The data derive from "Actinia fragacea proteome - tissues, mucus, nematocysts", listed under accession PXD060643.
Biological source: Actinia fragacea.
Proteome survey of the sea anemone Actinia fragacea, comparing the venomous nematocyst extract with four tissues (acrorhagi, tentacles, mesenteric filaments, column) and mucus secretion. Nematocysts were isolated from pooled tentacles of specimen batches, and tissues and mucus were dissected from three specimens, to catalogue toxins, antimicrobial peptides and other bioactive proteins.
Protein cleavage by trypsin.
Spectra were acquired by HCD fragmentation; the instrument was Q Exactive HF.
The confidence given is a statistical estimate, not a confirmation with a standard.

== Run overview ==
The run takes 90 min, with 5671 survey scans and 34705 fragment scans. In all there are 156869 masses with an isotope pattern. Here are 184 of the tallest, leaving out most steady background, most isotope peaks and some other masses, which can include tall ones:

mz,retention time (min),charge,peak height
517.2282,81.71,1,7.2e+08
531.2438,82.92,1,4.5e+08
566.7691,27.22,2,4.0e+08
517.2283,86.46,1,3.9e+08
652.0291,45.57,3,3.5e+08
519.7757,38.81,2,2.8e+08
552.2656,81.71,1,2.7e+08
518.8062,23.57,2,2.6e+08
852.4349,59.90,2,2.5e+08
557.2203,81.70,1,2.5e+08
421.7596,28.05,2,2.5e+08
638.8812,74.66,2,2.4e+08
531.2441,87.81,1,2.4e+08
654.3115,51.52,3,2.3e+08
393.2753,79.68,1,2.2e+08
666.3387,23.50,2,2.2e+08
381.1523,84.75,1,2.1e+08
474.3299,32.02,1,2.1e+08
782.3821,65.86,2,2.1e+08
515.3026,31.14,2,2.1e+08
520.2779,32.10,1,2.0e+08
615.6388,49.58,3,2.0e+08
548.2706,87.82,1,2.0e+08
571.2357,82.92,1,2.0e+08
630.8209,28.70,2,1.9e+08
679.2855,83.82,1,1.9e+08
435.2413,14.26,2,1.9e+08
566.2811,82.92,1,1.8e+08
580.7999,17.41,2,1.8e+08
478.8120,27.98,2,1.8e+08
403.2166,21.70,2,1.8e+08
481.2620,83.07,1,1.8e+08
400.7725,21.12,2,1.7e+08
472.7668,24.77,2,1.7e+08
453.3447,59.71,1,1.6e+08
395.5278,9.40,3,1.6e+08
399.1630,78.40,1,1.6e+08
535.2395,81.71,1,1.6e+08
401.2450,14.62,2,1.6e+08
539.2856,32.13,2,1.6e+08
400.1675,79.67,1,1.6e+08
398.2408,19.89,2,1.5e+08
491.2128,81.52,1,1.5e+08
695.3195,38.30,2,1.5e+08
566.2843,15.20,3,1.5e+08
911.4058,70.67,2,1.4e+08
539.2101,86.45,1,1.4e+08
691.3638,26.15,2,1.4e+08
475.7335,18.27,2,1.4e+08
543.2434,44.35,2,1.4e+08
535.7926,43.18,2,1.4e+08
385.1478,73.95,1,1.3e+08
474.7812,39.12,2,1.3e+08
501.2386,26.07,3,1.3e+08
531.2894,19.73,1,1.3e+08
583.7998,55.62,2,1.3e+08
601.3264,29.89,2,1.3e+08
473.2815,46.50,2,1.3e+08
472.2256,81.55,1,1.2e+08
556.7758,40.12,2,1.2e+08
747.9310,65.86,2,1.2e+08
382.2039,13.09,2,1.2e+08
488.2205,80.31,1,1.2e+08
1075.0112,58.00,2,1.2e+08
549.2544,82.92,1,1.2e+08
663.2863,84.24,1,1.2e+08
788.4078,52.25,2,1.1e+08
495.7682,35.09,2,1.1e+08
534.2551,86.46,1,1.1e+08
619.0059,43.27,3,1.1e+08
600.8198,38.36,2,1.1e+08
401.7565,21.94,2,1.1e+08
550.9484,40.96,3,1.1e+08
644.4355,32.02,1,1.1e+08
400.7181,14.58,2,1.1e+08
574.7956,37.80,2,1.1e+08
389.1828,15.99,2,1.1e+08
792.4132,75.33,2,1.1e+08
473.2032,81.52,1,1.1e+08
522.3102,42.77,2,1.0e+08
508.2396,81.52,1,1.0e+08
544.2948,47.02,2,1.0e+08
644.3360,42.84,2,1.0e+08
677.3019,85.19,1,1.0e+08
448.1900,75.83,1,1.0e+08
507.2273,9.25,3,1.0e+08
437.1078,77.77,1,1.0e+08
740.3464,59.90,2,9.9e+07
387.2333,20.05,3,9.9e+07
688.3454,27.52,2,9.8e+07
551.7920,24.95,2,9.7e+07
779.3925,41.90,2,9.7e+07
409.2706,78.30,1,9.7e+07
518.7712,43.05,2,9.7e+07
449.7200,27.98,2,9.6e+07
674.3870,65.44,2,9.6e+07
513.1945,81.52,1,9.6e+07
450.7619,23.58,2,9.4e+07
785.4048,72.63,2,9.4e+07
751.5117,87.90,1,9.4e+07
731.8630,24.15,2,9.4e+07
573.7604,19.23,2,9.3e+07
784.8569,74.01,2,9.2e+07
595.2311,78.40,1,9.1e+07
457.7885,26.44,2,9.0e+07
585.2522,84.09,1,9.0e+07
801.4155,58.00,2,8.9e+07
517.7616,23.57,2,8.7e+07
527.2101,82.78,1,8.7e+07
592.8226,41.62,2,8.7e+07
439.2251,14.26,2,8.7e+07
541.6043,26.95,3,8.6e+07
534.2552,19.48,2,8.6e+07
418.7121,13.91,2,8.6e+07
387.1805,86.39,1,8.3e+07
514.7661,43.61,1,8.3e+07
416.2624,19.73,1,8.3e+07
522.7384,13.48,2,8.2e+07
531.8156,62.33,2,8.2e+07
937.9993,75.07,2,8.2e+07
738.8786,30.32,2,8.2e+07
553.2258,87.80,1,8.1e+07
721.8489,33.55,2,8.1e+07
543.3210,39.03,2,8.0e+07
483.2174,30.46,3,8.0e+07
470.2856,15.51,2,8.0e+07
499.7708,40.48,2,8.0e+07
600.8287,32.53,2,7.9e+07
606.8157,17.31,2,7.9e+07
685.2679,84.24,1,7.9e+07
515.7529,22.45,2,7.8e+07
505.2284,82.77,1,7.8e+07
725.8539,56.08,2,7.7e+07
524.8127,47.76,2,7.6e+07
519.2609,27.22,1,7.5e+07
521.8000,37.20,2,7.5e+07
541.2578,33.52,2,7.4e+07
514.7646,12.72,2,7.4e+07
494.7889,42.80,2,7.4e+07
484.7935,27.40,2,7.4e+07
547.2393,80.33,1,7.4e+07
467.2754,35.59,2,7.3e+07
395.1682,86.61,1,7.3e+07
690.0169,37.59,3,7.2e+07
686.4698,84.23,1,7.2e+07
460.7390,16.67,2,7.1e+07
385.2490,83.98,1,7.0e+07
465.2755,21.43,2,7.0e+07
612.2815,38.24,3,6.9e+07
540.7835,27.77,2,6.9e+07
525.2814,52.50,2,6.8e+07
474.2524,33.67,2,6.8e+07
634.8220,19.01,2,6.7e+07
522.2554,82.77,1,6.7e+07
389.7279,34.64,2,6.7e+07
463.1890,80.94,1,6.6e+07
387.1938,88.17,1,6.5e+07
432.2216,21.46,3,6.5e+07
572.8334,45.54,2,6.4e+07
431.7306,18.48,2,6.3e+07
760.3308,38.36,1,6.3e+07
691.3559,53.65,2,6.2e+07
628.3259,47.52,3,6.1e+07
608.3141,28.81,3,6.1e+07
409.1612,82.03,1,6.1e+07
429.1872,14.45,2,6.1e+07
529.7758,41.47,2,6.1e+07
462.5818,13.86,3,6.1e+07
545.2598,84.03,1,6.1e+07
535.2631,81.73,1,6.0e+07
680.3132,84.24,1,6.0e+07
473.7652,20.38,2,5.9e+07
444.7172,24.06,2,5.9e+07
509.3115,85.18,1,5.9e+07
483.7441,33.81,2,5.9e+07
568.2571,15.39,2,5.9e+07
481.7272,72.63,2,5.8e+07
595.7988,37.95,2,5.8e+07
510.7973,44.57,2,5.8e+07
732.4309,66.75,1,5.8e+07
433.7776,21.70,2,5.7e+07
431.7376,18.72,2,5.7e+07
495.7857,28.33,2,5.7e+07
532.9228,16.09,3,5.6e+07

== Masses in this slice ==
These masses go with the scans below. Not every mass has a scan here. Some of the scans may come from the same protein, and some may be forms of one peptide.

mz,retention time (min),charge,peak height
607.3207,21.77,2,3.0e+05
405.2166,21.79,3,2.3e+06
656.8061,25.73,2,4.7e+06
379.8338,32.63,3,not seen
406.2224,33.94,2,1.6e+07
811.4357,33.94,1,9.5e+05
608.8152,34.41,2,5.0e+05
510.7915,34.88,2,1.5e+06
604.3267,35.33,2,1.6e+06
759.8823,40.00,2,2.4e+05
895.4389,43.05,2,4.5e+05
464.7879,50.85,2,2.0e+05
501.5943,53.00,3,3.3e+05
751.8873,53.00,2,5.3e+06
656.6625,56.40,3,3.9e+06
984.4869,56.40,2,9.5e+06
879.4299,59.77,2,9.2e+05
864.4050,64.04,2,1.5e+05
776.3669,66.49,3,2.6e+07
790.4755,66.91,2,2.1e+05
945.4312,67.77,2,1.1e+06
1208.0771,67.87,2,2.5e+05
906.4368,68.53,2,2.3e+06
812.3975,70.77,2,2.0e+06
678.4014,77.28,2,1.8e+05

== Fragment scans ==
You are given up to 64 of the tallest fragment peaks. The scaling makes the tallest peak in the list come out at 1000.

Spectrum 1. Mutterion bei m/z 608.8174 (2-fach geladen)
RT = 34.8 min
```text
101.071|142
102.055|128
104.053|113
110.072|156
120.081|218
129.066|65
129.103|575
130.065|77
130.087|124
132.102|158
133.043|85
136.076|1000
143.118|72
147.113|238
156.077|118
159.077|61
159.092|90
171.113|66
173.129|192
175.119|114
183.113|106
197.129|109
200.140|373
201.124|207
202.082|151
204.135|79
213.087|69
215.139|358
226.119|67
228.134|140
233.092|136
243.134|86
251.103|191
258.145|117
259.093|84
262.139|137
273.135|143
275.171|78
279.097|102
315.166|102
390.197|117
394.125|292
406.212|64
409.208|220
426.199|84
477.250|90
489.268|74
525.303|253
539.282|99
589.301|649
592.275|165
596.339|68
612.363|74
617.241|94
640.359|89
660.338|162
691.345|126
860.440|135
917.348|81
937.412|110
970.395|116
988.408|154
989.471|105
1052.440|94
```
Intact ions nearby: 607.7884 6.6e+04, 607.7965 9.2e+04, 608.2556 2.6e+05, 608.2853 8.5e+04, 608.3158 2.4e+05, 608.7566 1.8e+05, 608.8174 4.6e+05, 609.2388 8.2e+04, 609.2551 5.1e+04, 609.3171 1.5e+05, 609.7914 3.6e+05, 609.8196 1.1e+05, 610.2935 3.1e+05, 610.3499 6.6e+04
Top candidate: NLQEEIVGEGK as its M+1 isotope
ID confidence: very likely
Next best: none found
From: Huntingtin-interacting protein 1-related protein-like (LOC116305098, A0A6P8IUS2, Actinia tenebrosa)
Assigned peaks: 129.10 y(1)-H2O | 200.14 a(2) | 147.11 y(1) | 101.07 Imm-Q | 228.13 b(2) | 860.44 y(8) | 102.06 Imm-E | 130.09 y(1)-NH3 | 390.20 y(4) | 315.17 y(3)-H2O | 204.14 y(2) | 489.27 y(5)

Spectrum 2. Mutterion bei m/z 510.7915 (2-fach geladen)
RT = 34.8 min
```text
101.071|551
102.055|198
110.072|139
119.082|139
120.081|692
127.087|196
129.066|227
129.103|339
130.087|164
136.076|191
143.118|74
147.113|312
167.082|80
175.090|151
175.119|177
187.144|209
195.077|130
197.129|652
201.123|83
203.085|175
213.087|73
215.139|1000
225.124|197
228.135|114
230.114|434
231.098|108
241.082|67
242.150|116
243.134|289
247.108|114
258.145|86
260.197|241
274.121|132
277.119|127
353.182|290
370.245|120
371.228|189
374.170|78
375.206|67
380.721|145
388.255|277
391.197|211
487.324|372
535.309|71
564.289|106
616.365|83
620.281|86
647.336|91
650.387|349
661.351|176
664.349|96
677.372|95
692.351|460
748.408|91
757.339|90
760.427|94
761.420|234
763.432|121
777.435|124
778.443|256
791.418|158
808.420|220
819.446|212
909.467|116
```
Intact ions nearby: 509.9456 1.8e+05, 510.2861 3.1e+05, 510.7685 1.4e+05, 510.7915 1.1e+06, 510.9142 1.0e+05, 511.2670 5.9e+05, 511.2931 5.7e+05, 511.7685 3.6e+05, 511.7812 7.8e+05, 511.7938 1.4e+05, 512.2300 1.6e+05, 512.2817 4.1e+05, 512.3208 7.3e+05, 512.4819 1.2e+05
Top candidate: no reliable match
Part of the spectrum fits: AMAAINGAFR, charge 2, m/z 511.27; its peaks: 175.12 y(1) | 203.09 b(2) | 274.12 b(3) | 564.29 y(5) | 677.37 y(6) | 748.41 y(7) | 819.45 y(8)

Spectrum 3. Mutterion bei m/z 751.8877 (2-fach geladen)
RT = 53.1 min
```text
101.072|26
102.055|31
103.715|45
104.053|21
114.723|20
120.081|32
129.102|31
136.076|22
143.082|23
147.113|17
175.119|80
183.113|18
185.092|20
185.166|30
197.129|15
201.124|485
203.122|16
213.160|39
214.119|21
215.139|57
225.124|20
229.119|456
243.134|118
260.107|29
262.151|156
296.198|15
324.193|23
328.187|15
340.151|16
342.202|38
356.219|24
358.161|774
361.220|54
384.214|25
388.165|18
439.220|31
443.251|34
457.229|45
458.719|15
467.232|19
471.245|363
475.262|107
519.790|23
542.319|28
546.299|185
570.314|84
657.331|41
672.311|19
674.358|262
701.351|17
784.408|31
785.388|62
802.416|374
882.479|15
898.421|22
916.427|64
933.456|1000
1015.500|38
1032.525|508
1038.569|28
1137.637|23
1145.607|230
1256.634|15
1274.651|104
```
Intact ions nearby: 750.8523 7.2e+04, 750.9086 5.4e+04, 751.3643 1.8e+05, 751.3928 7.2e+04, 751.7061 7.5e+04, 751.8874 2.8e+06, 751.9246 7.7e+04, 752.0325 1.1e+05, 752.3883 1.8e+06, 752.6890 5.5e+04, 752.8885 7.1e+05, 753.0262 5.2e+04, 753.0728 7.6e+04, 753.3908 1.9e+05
Top candidate: DIELVMQQANVSR
ID confidence: near certain
Next best: none found
From: Nascent polypeptide-associated complex subunit alpha-like (LOC116299275, A0A6P8ICY4, Actinia tenebrosa)
Assigned peaks: 933.46 y(8) | 358.16 b(3) | 1032.53 y(9) | 201.12 a(2) | 229.12 b(2) | 802.42 y(7) | 471.25 b(4) | 674.36 y(6) | 1145.61 y(10) | 546.30 y(5) | 262.15 y(2) | 243.13 internal IE | 475.26 y(4) | 1274.65 y(11) | 570.31 b(5) | 175.12 y(1) | 916.43 y(8)-NH3 | 785.39 y(7)-NH3 | 215.14 internal IE-CO | 361.22 y(3) | 657.33 y(6)-NH3 | 213.16 internal LV | 342.20 internal ELV | 1015.50 y(9)-NH3 | 443.25 a(4) | 784.41 y(7)-H2O | 102.06 Imm-E | 185.17 internal LV-CO | 260.11 internal MQ | 542.32 a(5) | 101.07 Imm-Q | 356.22 internal IEL | 324.19 internal ELV-H2O | 104.05 Imm-M | 214.12 internal NV | 225.12 internal IE-H2O | 467.23 y(8)++ | 388.17 internal MQQ | 701.35 b(6) | 340.15 b(3)-H2O | 1256.63 y(11)-H2O | 458.72 y(8)-NH3++

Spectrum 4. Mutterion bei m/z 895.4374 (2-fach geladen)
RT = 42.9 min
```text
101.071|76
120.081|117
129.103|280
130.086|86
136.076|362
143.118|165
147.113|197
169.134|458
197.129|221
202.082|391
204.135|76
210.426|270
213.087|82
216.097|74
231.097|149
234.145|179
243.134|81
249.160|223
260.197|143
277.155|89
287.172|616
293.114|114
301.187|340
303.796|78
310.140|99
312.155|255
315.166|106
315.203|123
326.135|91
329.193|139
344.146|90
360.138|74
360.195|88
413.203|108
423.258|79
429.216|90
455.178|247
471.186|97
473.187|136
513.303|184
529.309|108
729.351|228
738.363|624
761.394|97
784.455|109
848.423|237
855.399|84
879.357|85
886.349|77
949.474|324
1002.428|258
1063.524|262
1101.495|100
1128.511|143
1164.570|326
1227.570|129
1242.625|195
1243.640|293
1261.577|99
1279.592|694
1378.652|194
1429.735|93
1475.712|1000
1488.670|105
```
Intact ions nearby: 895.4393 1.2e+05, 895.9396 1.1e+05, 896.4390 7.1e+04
Top candidate: SGGIPVDTNTSTMTVGPR
ID confidence: near certain
Next best: none found
From: Catalase (LOC116300772, A0A6P8IFP3, Actinia tenebrosa)
Assigned peaks: 1475.71 y(14) | 1279.59 y(12) | 738.36 y(14)++ | 287.17 a(4) | 202.08 b(3) | 1164.57 y(11) | 949.47 y(9) | 1063.52 y(10) | 312.16 internal PVD | 848.42 y(8) | 729.35 y(14)-H2O++ | 1378.65 y(13) | 329.19 y(3) | 529.31 y(5) | 413.20 internal PVDT | 315.17 b(4) | 1261.58 b(13) | 761.39 y(7)

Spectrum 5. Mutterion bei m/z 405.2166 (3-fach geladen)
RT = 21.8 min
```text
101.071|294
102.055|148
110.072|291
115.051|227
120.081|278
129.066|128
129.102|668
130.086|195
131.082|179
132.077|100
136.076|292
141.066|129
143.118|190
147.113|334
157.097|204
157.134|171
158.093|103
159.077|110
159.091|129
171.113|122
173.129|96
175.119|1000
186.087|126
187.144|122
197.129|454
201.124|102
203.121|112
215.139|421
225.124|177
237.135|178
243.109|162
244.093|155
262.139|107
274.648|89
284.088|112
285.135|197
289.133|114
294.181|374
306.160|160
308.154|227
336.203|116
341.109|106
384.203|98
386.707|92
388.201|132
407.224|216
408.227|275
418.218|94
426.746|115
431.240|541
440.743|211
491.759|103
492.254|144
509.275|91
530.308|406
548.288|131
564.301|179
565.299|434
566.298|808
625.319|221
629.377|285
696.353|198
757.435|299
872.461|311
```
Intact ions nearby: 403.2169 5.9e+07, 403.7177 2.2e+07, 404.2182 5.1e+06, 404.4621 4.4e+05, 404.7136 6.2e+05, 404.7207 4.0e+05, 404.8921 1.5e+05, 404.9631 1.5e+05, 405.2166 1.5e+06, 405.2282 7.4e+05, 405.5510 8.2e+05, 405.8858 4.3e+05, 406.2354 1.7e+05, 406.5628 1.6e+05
Top candidate: VGGQDGAVVHFK
ID confidence: near certain
Next best: none found
From: Small ubiquitin-related modifier (LOC116308816, A0A6P8JFU1, Actinia tenebrosa)
Assigned peaks: 129.10 a(2) | 431.24 y(3) | 530.31 y(4) | 294.18 y(2) | 147.11 y(1) | 872.46 y(8) | 757.44 y(7) | 101.07 Imm-Q | 110.07 Imm-H | 629.38 y(5) | 120.08 Imm-F | 157.10 b(2) | 130.09 y(1)-NH3 | 243.11 internal GGQ | 244.09 internal DGA | 492.25 y(9)-NH3++ | 336.20 internal VVH | 491.76 y(9)-H2O++ | 384.20 internal VHF

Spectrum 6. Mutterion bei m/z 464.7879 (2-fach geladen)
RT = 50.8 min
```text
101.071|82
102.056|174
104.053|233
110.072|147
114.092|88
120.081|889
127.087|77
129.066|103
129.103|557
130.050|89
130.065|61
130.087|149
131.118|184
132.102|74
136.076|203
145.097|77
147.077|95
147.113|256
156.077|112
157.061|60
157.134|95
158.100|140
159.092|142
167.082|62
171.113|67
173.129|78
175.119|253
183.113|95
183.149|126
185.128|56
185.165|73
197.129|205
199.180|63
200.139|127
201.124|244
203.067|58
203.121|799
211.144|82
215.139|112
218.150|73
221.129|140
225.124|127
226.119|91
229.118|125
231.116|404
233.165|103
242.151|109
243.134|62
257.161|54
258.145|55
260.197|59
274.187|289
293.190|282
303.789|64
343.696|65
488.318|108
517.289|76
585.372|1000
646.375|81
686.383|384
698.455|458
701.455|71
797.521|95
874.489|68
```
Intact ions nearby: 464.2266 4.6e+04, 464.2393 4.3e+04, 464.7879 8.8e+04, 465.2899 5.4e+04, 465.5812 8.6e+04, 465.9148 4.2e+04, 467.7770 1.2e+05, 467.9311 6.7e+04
Top candidate: MVLPTLVR
ID confidence: near certain
Next best: none found
From: Importin subunit alpha (LOC116302463, A0A6P8ILG3, Actinia tenebrosa)
Assigned peaks: 585.37 y(5) | 203.12 a(2) | 698.46 y(6) | 231.12 b(2) | 274.19 y(2) | 293.19 y(5)++ | 175.12 y(1) | 104.05 Imm-M | 488.32 y(4) | 797.52 y(7) | 257.16 y(2)-NH3

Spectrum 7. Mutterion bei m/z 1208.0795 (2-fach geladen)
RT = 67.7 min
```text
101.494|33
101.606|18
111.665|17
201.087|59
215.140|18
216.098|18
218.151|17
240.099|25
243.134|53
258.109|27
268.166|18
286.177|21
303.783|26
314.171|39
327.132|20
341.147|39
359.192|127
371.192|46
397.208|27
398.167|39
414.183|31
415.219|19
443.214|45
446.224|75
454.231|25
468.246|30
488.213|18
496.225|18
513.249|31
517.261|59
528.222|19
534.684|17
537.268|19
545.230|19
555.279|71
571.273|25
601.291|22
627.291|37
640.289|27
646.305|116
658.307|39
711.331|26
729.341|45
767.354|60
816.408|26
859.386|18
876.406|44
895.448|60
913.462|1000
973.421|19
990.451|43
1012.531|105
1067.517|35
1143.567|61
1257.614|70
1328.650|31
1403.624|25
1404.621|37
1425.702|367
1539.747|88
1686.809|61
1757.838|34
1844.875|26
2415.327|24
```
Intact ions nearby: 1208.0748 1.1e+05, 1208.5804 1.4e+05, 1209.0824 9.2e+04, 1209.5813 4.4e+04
Top candidate: AEIEQSAFNPANMVPGIEASPDK
ID confidence: near certain
Next best: none found
From: Catalase (LOC116300772, A0A6P8IFP3, Actinia tenebrosa)
Assigned peaks: 913.46 y(9) | 1425.70 y(14) | 359.19 y(3) | 646.31 y(6) | 1012.53 y(10) | 1539.75 y(15) | 446.22 y(4) | 555.28 internal PGIEAS | 1257.61 y(12) | 1686.81 y(16) | 1143.57 y(11) | 895.45 y(9)-H2O | 517.26 y(5) | 201.09 b(2) | 243.13 internal EI | 371.19 internal IEQ | 729.34 b(7) | 443.21 b(4) | 876.41 b(8) | 990.45 b(9) | 314.17 b(3) | 658.31 b(6) | 1404.62 b(13) isotope | 1757.84 y(17) | 513.25 internal PANMV | 414.18 internal PANM | 1328.65 y(13) | 468.25 internal PGIEA | 397.21 internal PGIE | 258.11 internal EQ | 640.29 b(6)-H2O | 711.33 b(7)-H2O | 1844.88 y(18) | 816.41 y(8) | 1403.62 b(13) | 240.10 internal EQ-H2O | 571.27 b(5) | 286.18 a(3) | 415.22 a(4) | 973.42 b(9)-NH3 | 268.17 internal PGI | 859.39 b(8)-NH3 | 215.14 internal EI-CO | 216.10 internal QS

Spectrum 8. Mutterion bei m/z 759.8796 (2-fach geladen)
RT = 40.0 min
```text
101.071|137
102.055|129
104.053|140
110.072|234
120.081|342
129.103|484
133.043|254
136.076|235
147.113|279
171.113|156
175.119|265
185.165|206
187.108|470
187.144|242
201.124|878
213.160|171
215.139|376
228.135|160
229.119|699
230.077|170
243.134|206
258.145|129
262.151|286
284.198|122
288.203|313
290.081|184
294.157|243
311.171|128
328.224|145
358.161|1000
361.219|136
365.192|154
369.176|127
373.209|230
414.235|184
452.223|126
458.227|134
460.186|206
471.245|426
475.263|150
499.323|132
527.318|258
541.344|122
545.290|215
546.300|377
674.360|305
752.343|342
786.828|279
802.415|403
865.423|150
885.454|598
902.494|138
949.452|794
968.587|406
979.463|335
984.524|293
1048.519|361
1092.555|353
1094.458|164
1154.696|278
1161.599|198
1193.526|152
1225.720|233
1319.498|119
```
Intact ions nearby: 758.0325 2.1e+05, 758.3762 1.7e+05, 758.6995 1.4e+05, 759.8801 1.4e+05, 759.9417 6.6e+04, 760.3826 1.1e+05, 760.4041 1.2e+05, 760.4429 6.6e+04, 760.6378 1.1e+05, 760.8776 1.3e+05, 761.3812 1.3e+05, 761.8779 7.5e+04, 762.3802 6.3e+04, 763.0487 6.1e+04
Against scan 3, the neutral mass is about 15.98 Da heavier. Recurring here: scan 3's b(4), y(1), y(2), y(3), y(4), y(5), y(6) and y(7). Moved by the same mass: that scan's y(8) to 949.45, y(9) to 1048.52, y(10) to 1161.60.
Top candidate: DIELVM(+15.99)QQANVSR
ID confidence: very likely
Next best: none found
From: Nascent polypeptide-associated complex subunit alpha-like (LOC116299275, A0A6P8ICY4, Actinia tenebrosa)
Assigned peaks: 358.16 b(3) | 201.12 a(2) | 949.45 y(8) | 229.12 b(2) | 885.45 y(8)-CH4SO | 471.25 b(4) | 802.42 y(7) | 546.30 y(5) | 1048.52 y(9) | 674.36 y(6) | 984.52 y(9)-CH4SO | 262.15 y(2) | 175.12 y(1) | 1161.60 y(10) | 475.26 y(4) | 104.05 Imm-M | 101.07 Imm-Q | 361.22 y(3) | 102.06 Imm-E

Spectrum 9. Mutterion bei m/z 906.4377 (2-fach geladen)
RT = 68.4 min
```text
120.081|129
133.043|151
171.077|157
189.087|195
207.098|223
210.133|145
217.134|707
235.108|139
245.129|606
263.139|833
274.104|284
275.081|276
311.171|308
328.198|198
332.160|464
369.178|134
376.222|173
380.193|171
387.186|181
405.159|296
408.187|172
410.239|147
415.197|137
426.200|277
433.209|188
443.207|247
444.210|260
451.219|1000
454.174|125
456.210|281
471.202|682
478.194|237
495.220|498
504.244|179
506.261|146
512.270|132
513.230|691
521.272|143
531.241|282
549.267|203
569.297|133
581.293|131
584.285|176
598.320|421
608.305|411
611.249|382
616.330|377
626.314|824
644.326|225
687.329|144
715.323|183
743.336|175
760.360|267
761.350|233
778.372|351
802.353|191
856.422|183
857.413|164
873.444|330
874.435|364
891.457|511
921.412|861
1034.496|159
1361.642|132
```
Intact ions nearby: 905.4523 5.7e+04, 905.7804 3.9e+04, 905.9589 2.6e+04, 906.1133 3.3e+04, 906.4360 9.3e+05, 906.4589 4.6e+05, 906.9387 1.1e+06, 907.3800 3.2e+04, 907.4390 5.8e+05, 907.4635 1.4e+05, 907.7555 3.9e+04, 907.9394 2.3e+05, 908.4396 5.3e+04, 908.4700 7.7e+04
Top candidate: LGTNYTQLPVNC(+57.02)PFST
ID confidence: very likely
Next best: none found
From: Catalase (LOC116300772, A0A6P8IFP3, Actinia tenebrosa)
Assigned peaks: 451.22 y(4) | 921.41 y(8) | 471.20 internal PVNC(+57.02) | 891.46 b(8) | 332.16 internal PFS | 611.25 y(5) | 874.44 b(8)-NH3 | 778.37 b(7) | 873.44 b(8)-H2O | 311.17 internal PVN | 405.16 internal C(+57.02)PF | 760.36 b(7)-H2O | 761.35 b(7)-NH3 | 207.10 y(2) | 549.27 b(5) | 189.09 y(2)-H2O | 433.21 y(4)-H2O | 715.32 internal PVNC(+57.02)PF | 1034.50 y(9) | 133.04 Imm-C(cam) | 506.26 internal YTQL | 521.27 a(5) | 369.18 b(4)-NH3 | 1361.64 b(12) | 120.08 Imm-F

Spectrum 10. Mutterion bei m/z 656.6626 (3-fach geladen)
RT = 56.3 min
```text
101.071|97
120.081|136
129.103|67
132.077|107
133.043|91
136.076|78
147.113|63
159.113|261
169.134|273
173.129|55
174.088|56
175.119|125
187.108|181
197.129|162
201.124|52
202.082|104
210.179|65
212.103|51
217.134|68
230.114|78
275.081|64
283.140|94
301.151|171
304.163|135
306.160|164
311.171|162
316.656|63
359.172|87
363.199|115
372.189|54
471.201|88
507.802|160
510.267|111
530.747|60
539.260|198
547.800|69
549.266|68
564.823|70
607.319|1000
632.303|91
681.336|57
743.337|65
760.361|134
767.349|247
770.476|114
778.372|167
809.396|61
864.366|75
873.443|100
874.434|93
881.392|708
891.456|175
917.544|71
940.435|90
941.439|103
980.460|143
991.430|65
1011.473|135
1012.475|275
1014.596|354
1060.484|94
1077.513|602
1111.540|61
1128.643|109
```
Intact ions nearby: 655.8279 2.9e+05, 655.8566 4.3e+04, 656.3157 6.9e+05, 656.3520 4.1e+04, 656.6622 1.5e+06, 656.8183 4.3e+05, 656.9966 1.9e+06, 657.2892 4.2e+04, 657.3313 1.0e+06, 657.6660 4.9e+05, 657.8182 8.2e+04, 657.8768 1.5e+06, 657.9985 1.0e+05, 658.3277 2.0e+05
Against scan 9, the neutral mass is about 156.11 Da heavier. Recurring here: that scan's b(5), b(7) and b(8). Shifted by that mass: that scan's y(2) to 363.20 (y(3) here), y(4) to 607.32 (y(5) here), y(5) to 767.35 (y(6) here), y(8) to 1077.51 (y(9) here).
Top candidate: LGTNYTQLPVNC(+57.02)PFSTR
ID confidence: near certain
Next best: none found
From: Catalase (LOC116300772, A0A6P8IFP3, Actinia tenebrosa)
Assigned peaks: 607.32 y(5) | 881.39 y(7) | 1077.51 y(9) | 169.13 internal PV-CO | 767.35 y(6) | 539.26 y(9)++ | 891.46 b(8) | 778.37 b(7) | 197.13 internal PV | 311.17 internal PVN | 980.46 y(8) | 120.08 Imm-F | 304.16 y(5)++ | 760.36 b(7)-H2O | 175.12 y(1) | 363.20 y(3) | 510.27 y(4) | 873.44 b(8)-H2O | 101.07 Imm-Q | 1060.48 y(9)-NH3 | 874.43 b(8)-NH3 | 133.04 Imm-C(cam) | 632.30 b(6)-H2O | 471.20 internal PVNC(+57.02) | 230.11 internal TQ | 136.08 Imm-Y | 864.37 y(7)-NH3 | 549.27 b(5) | 275.08 internal NC(+57.02) | 530.75 y(9)-NH3++ | 212.10 internal TQ-H2O

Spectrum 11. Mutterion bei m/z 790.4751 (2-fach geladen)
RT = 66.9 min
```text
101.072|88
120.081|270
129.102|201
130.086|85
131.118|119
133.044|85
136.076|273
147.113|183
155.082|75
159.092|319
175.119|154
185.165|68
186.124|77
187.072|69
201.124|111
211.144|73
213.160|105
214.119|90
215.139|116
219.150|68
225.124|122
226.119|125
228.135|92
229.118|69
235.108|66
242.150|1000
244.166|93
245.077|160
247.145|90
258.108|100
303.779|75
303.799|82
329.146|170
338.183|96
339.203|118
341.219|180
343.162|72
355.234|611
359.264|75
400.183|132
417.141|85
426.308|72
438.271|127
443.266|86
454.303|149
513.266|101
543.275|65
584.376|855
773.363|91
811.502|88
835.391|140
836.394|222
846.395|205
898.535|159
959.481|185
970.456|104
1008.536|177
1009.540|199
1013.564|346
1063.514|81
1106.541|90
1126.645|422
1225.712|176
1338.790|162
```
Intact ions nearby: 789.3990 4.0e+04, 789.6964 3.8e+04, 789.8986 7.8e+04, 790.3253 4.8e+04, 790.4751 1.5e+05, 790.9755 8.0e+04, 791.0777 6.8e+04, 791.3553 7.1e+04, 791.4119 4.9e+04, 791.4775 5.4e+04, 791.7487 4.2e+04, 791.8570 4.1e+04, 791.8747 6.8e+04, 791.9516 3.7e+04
Top candidate: IQLVIDSGAVPQLVK
ID confidence: near certain
Next best: none found
From: Importin subunit alpha (LOC116302463, A0A6P8ILG3, Actinia tenebrosa)
Assigned peaks: 242.15 b(2) | 584.38 y(5) | 355.23 b(3) | 1126.65 y(11) | 1013.56 y(10) | 129.10 y(1)-H2O | 147.11 y(1) | 341.22 internal QLV | 1225.71 y(12) | 1338.79 y(13) | 898.54 y(9) | 454.30 b(4) | 438.27 internal VPQL | 226.12 internal PQ | 225.12 b(2)-NH3 | 339.20 internal PQL | 201.12 internal ID-CO | 213.16 internal LV | 228.14 internal GAV | 101.07 Imm-Q | 811.50 y(8) | 130.09 y(1)-NH3 | 359.26 y(3) | 426.31 a(4) | 229.12 internal ID | 185.17 internal LV-CO

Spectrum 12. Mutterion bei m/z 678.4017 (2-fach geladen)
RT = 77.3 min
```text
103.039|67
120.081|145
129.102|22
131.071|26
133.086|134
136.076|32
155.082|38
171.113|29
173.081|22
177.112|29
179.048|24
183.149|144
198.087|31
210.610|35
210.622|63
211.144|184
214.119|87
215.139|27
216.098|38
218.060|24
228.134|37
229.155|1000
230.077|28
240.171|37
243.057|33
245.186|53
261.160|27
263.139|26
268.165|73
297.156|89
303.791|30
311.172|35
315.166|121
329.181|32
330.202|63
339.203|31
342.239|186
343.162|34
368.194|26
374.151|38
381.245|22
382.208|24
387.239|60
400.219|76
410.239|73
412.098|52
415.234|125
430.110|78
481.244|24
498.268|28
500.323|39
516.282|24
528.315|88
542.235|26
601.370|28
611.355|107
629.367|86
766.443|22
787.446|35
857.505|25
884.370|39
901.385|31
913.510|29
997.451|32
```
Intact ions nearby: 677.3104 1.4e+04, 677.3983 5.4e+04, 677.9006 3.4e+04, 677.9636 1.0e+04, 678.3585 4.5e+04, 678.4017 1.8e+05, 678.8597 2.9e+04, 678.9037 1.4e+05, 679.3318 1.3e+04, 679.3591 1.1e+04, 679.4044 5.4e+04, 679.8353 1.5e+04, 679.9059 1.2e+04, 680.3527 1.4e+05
Top candidate: VNTIAPGLFLTPL
ID confidence: near certain
Next best: none found
From: 3-hydroxyacyl-CoA dehydrogenase type-2 (LOC116304314, A0A6P8ISE0, Actinia tenebrosa)
Assigned peaks: 229.16 y(2) | 211.14 y(2)-H2O | 120.08 Imm-F | 415.23 internal PGLF | 315.17 b(3) | 297.16 b(3)-H2O | 528.32 internal PGLFL | 214.12 b(2) | 629.37 internal PGLFLT | 400.22 internal NTIA | 268.17 internal PGL | 410.24 b(4)-H2O | 330.20 y(3) | 311.17 internal NTI-H2O | 329.18 internal NTI | 339.20 internal IAPG | 913.51 b(9) | 857.51 y(8) | 766.44 b(8)

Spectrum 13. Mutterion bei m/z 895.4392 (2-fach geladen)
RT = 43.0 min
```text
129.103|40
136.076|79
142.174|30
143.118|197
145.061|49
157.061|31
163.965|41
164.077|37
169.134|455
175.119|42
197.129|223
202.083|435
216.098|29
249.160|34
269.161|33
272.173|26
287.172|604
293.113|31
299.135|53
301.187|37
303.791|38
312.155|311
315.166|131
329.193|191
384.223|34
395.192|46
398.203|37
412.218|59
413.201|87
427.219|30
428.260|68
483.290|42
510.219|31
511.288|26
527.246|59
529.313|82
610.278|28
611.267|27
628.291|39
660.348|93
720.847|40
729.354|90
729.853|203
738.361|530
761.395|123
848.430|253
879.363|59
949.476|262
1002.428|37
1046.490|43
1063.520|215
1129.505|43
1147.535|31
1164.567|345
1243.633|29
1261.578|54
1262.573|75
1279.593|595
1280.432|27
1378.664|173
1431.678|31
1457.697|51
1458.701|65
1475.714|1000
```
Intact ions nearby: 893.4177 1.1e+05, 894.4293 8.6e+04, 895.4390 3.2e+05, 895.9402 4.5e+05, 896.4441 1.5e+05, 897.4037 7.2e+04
Same precursor as scan 4 and at about the same time. Shared peaks include that scan's y(8), y(9), y(10), y(11), y(12), y(13), y(14) and y(14)++.
Top candidate: SGGIPVDTNTSTMTVGPR
ID confidence: near certain
Next best: none found
From: Catalase (LOC116300772, A0A6P8IFP3, Actinia tenebrosa)
Assigned peaks: 1475.71 y(14) | 287.17 a(4) | 1279.59 y(12) | 738.36 y(14)++ | 169.13 internal PV-CO | 202.08 b(3) | 1164.57 y(11) | 312.16 internal PVD | 949.48 y(9) | 848.43 y(8) | 197.13 internal PV | 1063.52 y(10) | 729.85 y(14)-NH3++ | 329.19 y(3) | 1378.66 y(13) | 315.17 b(4) | 761.40 y(7) | 660.35 y(6) | 729.35 y(14)-H2O++ | 413.20 internal PVDT | 529.31 y(5) | 1262.57 y(12)-NH3 | 428.26 y(4) | 1458.70 y(14)-NH3 | 527.25 internal PVDTN | 412.22 b(5) | 1261.58 b(13) | 1457.70 y(14)-H2O | 145.06 b(2) | 1046.49 y(10)-NH3 | 175.12 y(1) | 483.29 a(6) | 628.29 internal PVDTNT | 384.22 a(5) | 1147.54 y(11)-NH3 | 216.10 internal TN | 511.29 b(6) | 272.17 y(2)

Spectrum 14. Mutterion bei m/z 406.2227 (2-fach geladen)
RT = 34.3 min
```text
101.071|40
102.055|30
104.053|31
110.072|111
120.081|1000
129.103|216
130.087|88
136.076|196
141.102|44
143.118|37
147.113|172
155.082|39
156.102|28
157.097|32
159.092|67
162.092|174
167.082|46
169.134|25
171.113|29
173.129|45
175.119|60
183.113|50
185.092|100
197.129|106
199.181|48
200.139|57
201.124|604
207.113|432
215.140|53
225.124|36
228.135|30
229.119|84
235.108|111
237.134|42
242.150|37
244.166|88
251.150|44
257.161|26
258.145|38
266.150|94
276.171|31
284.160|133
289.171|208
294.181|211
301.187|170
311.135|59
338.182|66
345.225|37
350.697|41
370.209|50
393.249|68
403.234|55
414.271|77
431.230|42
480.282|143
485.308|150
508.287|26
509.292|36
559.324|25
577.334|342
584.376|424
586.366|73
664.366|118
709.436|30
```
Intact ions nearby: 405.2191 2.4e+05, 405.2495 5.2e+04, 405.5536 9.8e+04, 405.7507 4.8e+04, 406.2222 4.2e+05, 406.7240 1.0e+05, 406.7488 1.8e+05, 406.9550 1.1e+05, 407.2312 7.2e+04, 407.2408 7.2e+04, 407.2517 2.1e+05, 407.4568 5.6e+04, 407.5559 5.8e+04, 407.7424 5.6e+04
Top candidate: FSPSVFK
ID confidence: very likely
Next best: none found
From: Catalase (LOC116300772, A0A6P8IFP3, Actinia tenebrosa)
Assigned peaks: 120.08 Imm-F | 207.11 a(2) | 577.33 y(5) | 129.10 y(1)-H2O | 294.18 y(2) | 289.17 y(5)++ | 147.11 y(1) | 480.28 y(4) | 284.16 internal PSV | 664.37 y(6) | 235.11 b(2) | 185.09 internal SP | 266.15 internal PSV-H2O | 130.09 y(1)-NH3 | 393.25 y(3) | 167.08 internal SP-H2O | 431.23 internal PSVF | 157.10 internal SP-CO | 276.17 y(2)-H2O | 559.32 y(5)-H2O

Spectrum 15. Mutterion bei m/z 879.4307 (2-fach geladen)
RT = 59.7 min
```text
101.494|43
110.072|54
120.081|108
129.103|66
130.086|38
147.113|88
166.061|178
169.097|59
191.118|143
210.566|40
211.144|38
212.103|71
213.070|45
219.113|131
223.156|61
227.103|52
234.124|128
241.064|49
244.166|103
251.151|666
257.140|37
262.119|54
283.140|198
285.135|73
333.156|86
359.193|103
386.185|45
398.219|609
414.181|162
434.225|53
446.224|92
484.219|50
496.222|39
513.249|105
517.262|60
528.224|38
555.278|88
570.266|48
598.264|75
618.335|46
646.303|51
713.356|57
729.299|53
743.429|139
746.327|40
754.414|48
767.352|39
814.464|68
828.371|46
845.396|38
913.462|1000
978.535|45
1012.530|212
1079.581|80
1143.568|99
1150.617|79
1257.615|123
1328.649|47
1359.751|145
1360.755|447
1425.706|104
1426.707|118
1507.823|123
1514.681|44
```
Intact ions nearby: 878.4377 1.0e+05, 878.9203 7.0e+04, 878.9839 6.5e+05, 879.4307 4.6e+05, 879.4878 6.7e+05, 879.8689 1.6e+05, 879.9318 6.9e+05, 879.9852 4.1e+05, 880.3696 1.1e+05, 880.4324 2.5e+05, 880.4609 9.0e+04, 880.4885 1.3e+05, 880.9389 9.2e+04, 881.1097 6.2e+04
Relative to scan 7, this peptide measures about 657.30 Da lighter. The peaks in common include that scan's y(5), y(6), y(9), y(10), y(11), y(12), y(13) and y(14). Moved by the same mass: scan 7's b(8) to 219.11 (b(2) here), b(9) to 333.16 (b(3) here), b(13) to 746.33 (b(7) here).
Top candidate: AFNPANMVPGIEASPDK
ID confidence: near certain
Next best: none found
From: Catalase (LOC116300772, A0A6P8IFP3, Actinia tenebrosa)
Assigned peaks: 913.46 y(9) | 1012.53 y(10) | 283.14 internal NPA | 414.18 internal PANM | 191.12 a(2) | 219.11 b(2) | 1257.62 y(12) | 1426.71 y(14) isotope | 120.08 Imm-F | 513.25 internal PANMV | 1425.71 y(14) | 359.19 y(3) | 1143.57 y(11) | 446.22 y(4) | 147.11 y(1) | 555.28 internal PGIEAS | 333.16 b(3) | 598.26 b(6)-NH3 | 129.10 y(1)-H2O | 517.26 y(5) | 713.36 y(14)++ | 729.30 b(7)-NH3 | 646.30 y(6) | 484.22 b(5)-NH3 | 1328.65 y(13) | 828.37 b(8)-NH3 | 746.33 b(7) | 845.40 b(8) | 130.09 y(1)-NH3

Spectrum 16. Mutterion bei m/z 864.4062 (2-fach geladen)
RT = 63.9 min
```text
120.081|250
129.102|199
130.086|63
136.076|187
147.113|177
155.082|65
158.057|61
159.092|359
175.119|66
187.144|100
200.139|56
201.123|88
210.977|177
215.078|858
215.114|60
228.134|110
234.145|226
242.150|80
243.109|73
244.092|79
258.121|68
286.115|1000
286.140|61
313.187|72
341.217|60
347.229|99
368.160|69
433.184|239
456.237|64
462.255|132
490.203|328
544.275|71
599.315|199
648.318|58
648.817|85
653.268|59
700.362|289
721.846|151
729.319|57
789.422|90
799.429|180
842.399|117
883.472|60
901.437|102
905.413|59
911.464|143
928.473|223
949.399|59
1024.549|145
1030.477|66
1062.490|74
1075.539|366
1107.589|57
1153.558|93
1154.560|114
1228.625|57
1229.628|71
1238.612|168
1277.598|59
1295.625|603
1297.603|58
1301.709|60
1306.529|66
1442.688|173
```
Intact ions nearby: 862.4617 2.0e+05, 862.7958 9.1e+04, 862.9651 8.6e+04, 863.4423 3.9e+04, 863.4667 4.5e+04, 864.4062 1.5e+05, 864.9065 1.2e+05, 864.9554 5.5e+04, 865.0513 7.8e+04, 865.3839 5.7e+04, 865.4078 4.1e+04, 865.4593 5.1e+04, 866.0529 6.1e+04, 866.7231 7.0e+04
Top candidate: (+43.01)-GGGAFGYFEVTHDISK
ID confidence: very likely
Next best: none found
From: Catalase (LOC116300772, A0A6P8IFP3, Actinia tenebrosa)
Assigned peaks: 286.12 b(4) | 215.08 b(3) | 1295.63 y(11) | 1075.54 y(9) | 490.20 b(6) | 700.36 y(6) | 120.08 Imm-F | 433.18 b(5) | 234.15 y(2) | 928.47 y(8) | 129.10 y(1)-H2O | 599.32 y(5) | 136.08 Imm-Y | 799.43 y(7) | 147.11 y(1) | 1442.69 y(12) | 1238.61 y(10) | 721.85 y(12)++ | 462.26 y(4) | 347.23 y(3) | 201.12 internal VT | 648.82 y(11)++ isotope | 368.16 internal FGY | 258.12 a(4) | 130.09 y(1)-NH3 | 158.06 b(2) | 653.27 b(7) | 648.32 y(11)++

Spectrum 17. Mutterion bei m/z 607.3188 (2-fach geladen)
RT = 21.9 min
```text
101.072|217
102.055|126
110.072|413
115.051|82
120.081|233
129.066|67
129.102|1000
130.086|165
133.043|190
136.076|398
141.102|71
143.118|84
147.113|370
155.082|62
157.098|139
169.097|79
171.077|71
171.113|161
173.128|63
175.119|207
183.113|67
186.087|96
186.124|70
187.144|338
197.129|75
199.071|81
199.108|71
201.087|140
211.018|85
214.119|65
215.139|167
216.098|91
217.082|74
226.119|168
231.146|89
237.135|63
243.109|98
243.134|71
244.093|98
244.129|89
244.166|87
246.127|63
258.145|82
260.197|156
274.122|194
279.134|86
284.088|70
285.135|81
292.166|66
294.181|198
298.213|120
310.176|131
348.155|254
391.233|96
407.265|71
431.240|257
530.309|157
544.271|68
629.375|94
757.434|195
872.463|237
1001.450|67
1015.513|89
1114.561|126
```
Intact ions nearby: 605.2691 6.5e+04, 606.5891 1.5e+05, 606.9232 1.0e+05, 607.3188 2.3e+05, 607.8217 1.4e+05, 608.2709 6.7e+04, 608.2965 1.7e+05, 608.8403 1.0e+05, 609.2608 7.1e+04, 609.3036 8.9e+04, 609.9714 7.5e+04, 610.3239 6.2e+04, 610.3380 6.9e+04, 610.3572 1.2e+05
The same neutral mass as scan 5, at another charge and at about the same time. The peaks in common include that scan's b(2), y(1), y(2), y(3), y(4), y(5), y(7) and y(8).
Top candidate: VGGQDGAVVHFK
ID confidence: near certain
Next best: none found
From: Small ubiquitin-related modifier (LOC116308816, A0A6P8JFU1, Actinia tenebrosa)
Assigned peaks: 129.10 a(2) | 110.07 Imm-H | 147.11 y(1) | 431.24 y(3) | 872.46 y(8) | 120.08 Imm-F | 101.07 Imm-Q | 294.18 y(2) | 757.43 y(7) | 130.09 y(1)-NH3 | 530.31 y(4) | 157.10 b(2) | 1114.56 y(11) | 244.09 internal DGA | 243.11 internal GGQ | 629.38 y(5) | 186.12 a(3) | 214.12 b(3)

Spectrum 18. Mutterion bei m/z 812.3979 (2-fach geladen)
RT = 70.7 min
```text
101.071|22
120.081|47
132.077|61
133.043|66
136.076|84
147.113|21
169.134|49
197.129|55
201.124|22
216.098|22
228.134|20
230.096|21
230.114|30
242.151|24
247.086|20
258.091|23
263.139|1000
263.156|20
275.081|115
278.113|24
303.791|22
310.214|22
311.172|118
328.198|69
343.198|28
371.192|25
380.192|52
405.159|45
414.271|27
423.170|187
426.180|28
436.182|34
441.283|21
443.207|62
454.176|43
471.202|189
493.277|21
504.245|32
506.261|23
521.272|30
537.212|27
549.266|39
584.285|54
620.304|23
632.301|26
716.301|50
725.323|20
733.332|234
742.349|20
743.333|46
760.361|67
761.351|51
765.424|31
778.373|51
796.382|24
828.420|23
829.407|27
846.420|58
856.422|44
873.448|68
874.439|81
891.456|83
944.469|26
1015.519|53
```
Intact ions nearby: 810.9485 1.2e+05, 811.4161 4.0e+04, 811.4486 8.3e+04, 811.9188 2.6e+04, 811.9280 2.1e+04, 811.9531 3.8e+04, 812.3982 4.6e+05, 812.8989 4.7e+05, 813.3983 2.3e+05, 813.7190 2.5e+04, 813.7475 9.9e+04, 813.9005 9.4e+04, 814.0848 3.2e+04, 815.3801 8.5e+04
Against scan 9, this peptide measures about 188.08 Da lighter. The peaks in common include scan 9's b(5), b(7) and b(8). Shifted by that mass: scan 9's y(4) to 263.14 (y(2) here), y(5) to 423.17 (y(3) here), y(8) to 733.33 (y(6) here), y(9) to 846.42 (y(7) here).
Top candidate: LGTNYTQLPVNC(+57.02)PF
ID confidence: very likely
Next best: none found
From: Catalase (LOC116300772, A0A6P8IFP3, Actinia tenebrosa)
Assigned peaks: 263.14 y(2) | 733.33 y(6) | 471.20 internal PVNC(+57.02) | 423.17 y(3) | 311.17 internal PVN | 275.08 internal NC(+57.02) | 136.08 Imm-Y | 891.46 b(8) | 873.45 b(8)-H2O | 760.36 b(7)-H2O | 133.04 Imm-C(cam) | 846.42 y(7) | 197.13 internal PV | 778.37 b(7) | 761.35 b(7)-NH3 | 716.30 y(6)-NH3 | 169.13 internal PV-CO | 120.08 Imm-F | 405.16 y(3)-H2O | 549.27 b(5) | 436.18 internal GTNY | 521.27 a(5) | 230.11 internal TQ | 343.20 internal TQL | 537.21 y(4) | 632.30 b(6)-H2O | 278.11 internal NY | 242.15 internal QL | 506.26 internal YTQL | 258.09 internal C(+57.02)P | 310.21 internal LPV | 101.07 Imm-Q | 216.10 internal TN | 230.10 internal C(+57.02)P-CO | 247.09 internal NC(+57.02)-CO

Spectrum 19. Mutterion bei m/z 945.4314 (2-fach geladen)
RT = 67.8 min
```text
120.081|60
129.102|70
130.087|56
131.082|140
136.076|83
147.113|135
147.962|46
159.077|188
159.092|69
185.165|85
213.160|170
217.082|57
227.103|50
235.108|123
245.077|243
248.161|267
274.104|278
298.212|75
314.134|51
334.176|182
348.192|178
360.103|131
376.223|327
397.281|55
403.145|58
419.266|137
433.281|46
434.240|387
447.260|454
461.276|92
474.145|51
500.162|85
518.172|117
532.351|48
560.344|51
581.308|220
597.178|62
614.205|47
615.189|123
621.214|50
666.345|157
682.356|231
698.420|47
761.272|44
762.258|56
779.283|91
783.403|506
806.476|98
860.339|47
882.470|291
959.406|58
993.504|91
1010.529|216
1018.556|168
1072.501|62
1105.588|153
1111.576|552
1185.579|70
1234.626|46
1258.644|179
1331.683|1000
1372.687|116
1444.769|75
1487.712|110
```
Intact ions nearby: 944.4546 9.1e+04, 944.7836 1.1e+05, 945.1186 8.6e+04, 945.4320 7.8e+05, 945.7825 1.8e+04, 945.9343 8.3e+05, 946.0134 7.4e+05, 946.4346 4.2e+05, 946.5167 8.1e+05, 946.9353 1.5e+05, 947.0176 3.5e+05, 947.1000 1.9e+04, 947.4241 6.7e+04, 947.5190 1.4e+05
Top candidate: SADEDNFTQVTTFWTK
ID confidence: near certain
Next best: none found
From: Catalase (LOC116300772, A0A6P8IFP3, Actinia tenebrosa)
Assigned peaks: 1111.58 y(9) | 783.40 y(6) | 434.24 y(3) | 882.47 y(7) | 274.10 b(3) | 248.16 y(2) | 245.08 internal DE | 682.36 y(5) | 581.31 y(4) | 1010.53 y(8) | 159.08 b(2) | 1258.64 y(10) | 131.08 a(2) | 147.11 y(1) | 360.10 internal DED | 615.19 b(6)-NH3 | 518.17 b(5) | 1372.69 y(11) | 1487.71 y(12) | 779.28 b(7) | 993.50 y(8)-NH3 | 500.16 b(5)-H2O | 129.10 y(1)-H2O | 159.09 Imm-W | 120.08 Imm-F | 403.15 b(4) | 217.08 internal DE-CO | 130.09 y(1)-NH3 | 762.26 b(7)-NH3 | 474.15 internal DEDN | 614.21 b(6)-H2O | 761.27 b(7)-H2O

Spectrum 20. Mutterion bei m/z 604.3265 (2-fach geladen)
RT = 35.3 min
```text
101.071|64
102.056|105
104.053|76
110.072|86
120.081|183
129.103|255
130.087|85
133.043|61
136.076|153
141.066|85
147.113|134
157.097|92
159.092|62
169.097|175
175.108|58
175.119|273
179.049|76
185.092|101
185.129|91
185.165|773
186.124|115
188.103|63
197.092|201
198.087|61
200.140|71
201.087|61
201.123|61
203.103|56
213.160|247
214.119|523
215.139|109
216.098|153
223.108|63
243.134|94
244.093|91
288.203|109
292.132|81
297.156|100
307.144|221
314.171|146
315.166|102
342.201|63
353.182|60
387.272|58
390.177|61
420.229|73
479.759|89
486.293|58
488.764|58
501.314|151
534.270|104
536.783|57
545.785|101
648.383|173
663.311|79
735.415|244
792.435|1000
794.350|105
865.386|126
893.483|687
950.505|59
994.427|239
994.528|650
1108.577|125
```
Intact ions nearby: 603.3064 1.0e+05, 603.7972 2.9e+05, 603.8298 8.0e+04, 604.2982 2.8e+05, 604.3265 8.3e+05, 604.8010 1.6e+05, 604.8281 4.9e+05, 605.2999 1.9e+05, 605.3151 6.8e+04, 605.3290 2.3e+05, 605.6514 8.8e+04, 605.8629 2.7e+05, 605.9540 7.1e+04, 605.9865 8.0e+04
Top candidate: VNTTGSFNVIR
ID confidence: near certain
Next best: none found
From: 3-hydroxyacyl-CoA dehydrogenase type-2 (LOC116304314, A0A6P8ISE0, Actinia tenebrosa)
Assigned peaks: 792.44 y(7) | 185.17 internal VI-CO | 893.48 y(8) | 994.53 y(9) | 214.12 b(2) | 175.12 y(1) | 213.16 internal VI | 735.42 y(6) | 197.09 b(2)-NH3 | 120.08 Imm-F | 648.38 y(5) | 216.10 internal NT | 501.31 y(4) | 1108.58 y(10) | 186.12 a(2) | 288.20 y(2) | 315.17 b(3) | 185.09 internal TT-H2O | 545.79 y(10)-H2O++ | 297.16 b(3)-H2O | 188.10 internal NT-CO | 198.09 internal NT-H2O | 488.76 y(9)-H2O++ | 387.27 y(3) | 175.11 internal TT-CO | 203.10 internal TT

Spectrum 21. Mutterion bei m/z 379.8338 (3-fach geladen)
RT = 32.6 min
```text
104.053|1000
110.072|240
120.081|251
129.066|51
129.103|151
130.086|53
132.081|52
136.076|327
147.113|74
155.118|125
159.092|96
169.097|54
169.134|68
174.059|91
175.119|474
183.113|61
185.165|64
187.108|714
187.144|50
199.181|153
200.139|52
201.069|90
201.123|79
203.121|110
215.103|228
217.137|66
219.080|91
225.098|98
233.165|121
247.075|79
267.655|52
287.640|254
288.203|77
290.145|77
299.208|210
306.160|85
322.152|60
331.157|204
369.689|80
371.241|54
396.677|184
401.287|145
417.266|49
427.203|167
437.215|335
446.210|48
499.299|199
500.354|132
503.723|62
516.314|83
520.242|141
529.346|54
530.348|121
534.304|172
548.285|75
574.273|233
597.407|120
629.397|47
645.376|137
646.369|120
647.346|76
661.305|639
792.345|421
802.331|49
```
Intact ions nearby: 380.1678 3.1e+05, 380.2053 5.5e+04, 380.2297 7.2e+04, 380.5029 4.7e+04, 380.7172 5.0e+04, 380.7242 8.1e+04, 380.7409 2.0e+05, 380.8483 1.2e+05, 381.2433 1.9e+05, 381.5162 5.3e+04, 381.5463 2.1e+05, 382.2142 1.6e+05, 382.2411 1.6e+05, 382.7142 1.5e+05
Top candidate: MDVMSHFDR
ID confidence: near certain
Next best: none found
From: Catalase (LOC116300772, A0A6P8IFP3, Actinia tenebrosa)
Assigned peaks: 104.05 Imm-M | 187.11 internal DV-CO | 661.31 y(5) | 175.12 y(1) | 792.35 y(6) | 437.22 y(3) | 287.64 y(4)++ | 120.08 Imm-F | 110.07 Imm-H | 574.27 y(4) | 215.10 internal DV | 331.16 y(5)++ | 396.68 y(6)++ | 225.10 internal SH | 219.08 a(2) | 247.08 b(2) | 290.15 y(2) | 503.72 y(8)++ | 322.15 y(5)-H2O++ | 446.21 y(7)++

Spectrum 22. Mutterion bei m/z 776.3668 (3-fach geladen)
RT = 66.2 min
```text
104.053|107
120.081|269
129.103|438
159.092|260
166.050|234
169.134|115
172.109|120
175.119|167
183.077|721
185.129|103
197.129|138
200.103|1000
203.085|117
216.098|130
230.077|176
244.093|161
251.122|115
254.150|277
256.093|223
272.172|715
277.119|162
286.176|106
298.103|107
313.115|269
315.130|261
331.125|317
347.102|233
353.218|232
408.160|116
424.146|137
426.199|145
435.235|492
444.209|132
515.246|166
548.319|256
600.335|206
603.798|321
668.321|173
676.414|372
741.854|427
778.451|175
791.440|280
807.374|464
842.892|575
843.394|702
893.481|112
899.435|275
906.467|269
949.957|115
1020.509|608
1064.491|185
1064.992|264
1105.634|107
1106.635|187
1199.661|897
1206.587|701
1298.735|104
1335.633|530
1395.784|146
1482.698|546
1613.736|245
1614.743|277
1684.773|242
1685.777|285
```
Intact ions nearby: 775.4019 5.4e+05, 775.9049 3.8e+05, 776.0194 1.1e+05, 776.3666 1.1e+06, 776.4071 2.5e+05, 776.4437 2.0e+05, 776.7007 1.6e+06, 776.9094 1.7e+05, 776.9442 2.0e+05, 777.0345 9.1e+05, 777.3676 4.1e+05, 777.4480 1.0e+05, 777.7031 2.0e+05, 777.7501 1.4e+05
Top candidate: none found

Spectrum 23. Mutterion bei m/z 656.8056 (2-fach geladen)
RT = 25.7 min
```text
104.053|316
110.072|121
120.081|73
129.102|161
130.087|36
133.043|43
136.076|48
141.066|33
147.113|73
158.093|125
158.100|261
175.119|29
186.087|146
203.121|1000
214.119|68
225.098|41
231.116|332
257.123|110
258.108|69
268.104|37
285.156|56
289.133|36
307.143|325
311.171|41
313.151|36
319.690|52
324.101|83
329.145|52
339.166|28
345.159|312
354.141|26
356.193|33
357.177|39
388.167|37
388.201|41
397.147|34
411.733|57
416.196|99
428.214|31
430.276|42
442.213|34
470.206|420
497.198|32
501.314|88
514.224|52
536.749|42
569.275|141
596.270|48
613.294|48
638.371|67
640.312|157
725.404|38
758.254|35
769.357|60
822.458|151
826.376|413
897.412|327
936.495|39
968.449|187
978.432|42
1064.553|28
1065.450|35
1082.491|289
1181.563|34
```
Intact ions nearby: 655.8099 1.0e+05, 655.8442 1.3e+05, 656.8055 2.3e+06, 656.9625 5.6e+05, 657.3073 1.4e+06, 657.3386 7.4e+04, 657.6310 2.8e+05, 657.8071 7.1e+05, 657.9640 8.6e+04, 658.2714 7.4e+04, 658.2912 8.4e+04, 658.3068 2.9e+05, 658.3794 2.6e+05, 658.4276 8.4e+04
Top candidate: MVNAAGEAVYC(+57.02)K
ID confidence: near certain
Next best: none found
From: Catalase (LOC116300772, A0A6P8IFP3, Actinia tenebrosa)
Assigned peaks: 203.12 a(2) | 470.21 y(3) | 826.38 y(7) | 231.12 b(2) | 897.41 y(8) | 307.14 y(2) | 104.05 Imm-M | 345.16 b(3) | 1082.49 y(10) | 968.45 y(9) | 129.10 y(1)-H2O | 640.31 y(5) | 186.09 internal NA | 569.28 y(4) | 158.09 internal NA-CO | 257.12 internal NAA | 416.20 b(4) | 324.10 internal YC(+57.02) | 147.11 y(1) | 258.11 internal AGE | 214.12 internal VN | 769.36 y(6) | 285.16 internal VNA | 329.15 internal AAGE | 136.08 Imm-Y | 133.04 Imm-C(cam) | 388.20 a(4) | 357.18 internal GEAV | 130.09 y(1)-NH3 | 289.13 y(2)-H2O | 1181.56 y(11) | 356.19 internal VNAA

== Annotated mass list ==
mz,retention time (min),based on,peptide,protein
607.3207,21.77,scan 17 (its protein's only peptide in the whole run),VGGQDGAVVHFK,Small ubiquitin-related modifier (A0A6P8JFU1) (rests on one peptide)
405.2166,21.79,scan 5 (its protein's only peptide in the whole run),VGGQDGAVVHFK,Small ubiquitin-related modifier (A0A6P8JFU1) (rests on one peptide)
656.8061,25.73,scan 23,MVNAAGEAVYC(+57.02)K,Catalase (A0A6P8IFP3)
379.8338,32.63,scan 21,MDVMSHFDR,Catalase (A0A6P8IFP3)
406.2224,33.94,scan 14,FSPSVFK,Catalase (A0A6P8IFP3)
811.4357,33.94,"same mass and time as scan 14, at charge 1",FSPSVFK,Catalase (A0A6P8IFP3)
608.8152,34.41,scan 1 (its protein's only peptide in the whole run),NLQEEIVGEGK as its M+1 isotope,Huntingtin-interacting protein 1-related protein-like (A0A6P8IUS2) (rests on one peptide)
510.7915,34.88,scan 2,unknown,-
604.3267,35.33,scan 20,VNTTGSFNVIR,3-hydroxyacyl-CoA dehydrogenase type-2 (A0A6P8ISE0)
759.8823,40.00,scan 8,DIELVM(+15.99)QQANVSR,Nascent polypeptide-associated complex subunit alpha-like (A0A6P8ICY4)
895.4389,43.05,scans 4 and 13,SGGIPVDTNTSTMTVGPR,Catalase (A0A6P8IFP3)
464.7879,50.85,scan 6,MVLPTLVR,Importin subunit alpha (A0A6P8ILG3)
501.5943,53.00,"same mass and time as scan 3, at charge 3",DIELVMQQANVSR,Nascent polypeptide-associated complex subunit alpha-like (A0A6P8ICY4)
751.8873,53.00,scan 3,DIELVMQQANVSR,Nascent polypeptide-associated complex subunit alpha-like (A0A6P8ICY4)
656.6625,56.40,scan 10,LGTNYTQLPVNC(+57.02)PFSTR,Catalase (A0A6P8IFP3)
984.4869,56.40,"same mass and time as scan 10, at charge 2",LGTNYTQLPVNC(+57.02)PFSTR,Catalase (A0A6P8IFP3)
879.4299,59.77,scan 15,AFNPANMVPGIEASPDK,Catalase (A0A6P8IFP3)
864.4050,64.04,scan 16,(+43.01)-GGGAFGYFEVTHDISK,Catalase (A0A6P8IFP3)
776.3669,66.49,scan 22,unknown,-
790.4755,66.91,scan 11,IQLVIDSGAVPQLVK,Importin subunit alpha (A0A6P8ILG3)
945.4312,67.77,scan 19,SADEDNFTQVTTFWTK,Catalase (A0A6P8IFP3)
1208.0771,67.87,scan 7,AEIEQSAFNPANMVPGIEASPDK,Catalase (A0A6P8IFP3)
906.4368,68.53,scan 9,LGTNYTQLPVNC(+57.02)PFST,Catalase (A0A6P8IFP3)
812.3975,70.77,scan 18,LGTNYTQLPVNC(+57.02)PF,Catalase (A0A6P8IFP3)
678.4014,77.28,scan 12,VNTIAPGLFLTPL,3-hydroxyacyl-CoA dehydrogenase type-2 (A0A6P8ISE0)

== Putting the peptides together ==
- Scans 4, 7, 9, 10, 13, 14, 15, 16, 18, 19, 21 and 23: 11 peptides of Catalase (LOC116300772, A0A6P8IFP3, Actinia tenebrosa). These scans cover residues 27-44, 55-63, 75-90, 219-230, 324-346, 363-379, 414-420 and 430-445 of its 509 residues.
- Scans 6 and 11: 2 peptides of Importin subunit alpha (LOC116302463, A0A6P8ILG3, Actinia tenebrosa). These scans cover residues 238-245 and 273-287 of its 522 residues.
- Scans 12 and 20: 2 peptides of 3-hydroxyacyl-CoA dehydrogenase type-2 (LOC116304314, A0A6P8ISE0, Actinia tenebrosa). These scans cover residues 115-125 and 188-200 of its 256 residues.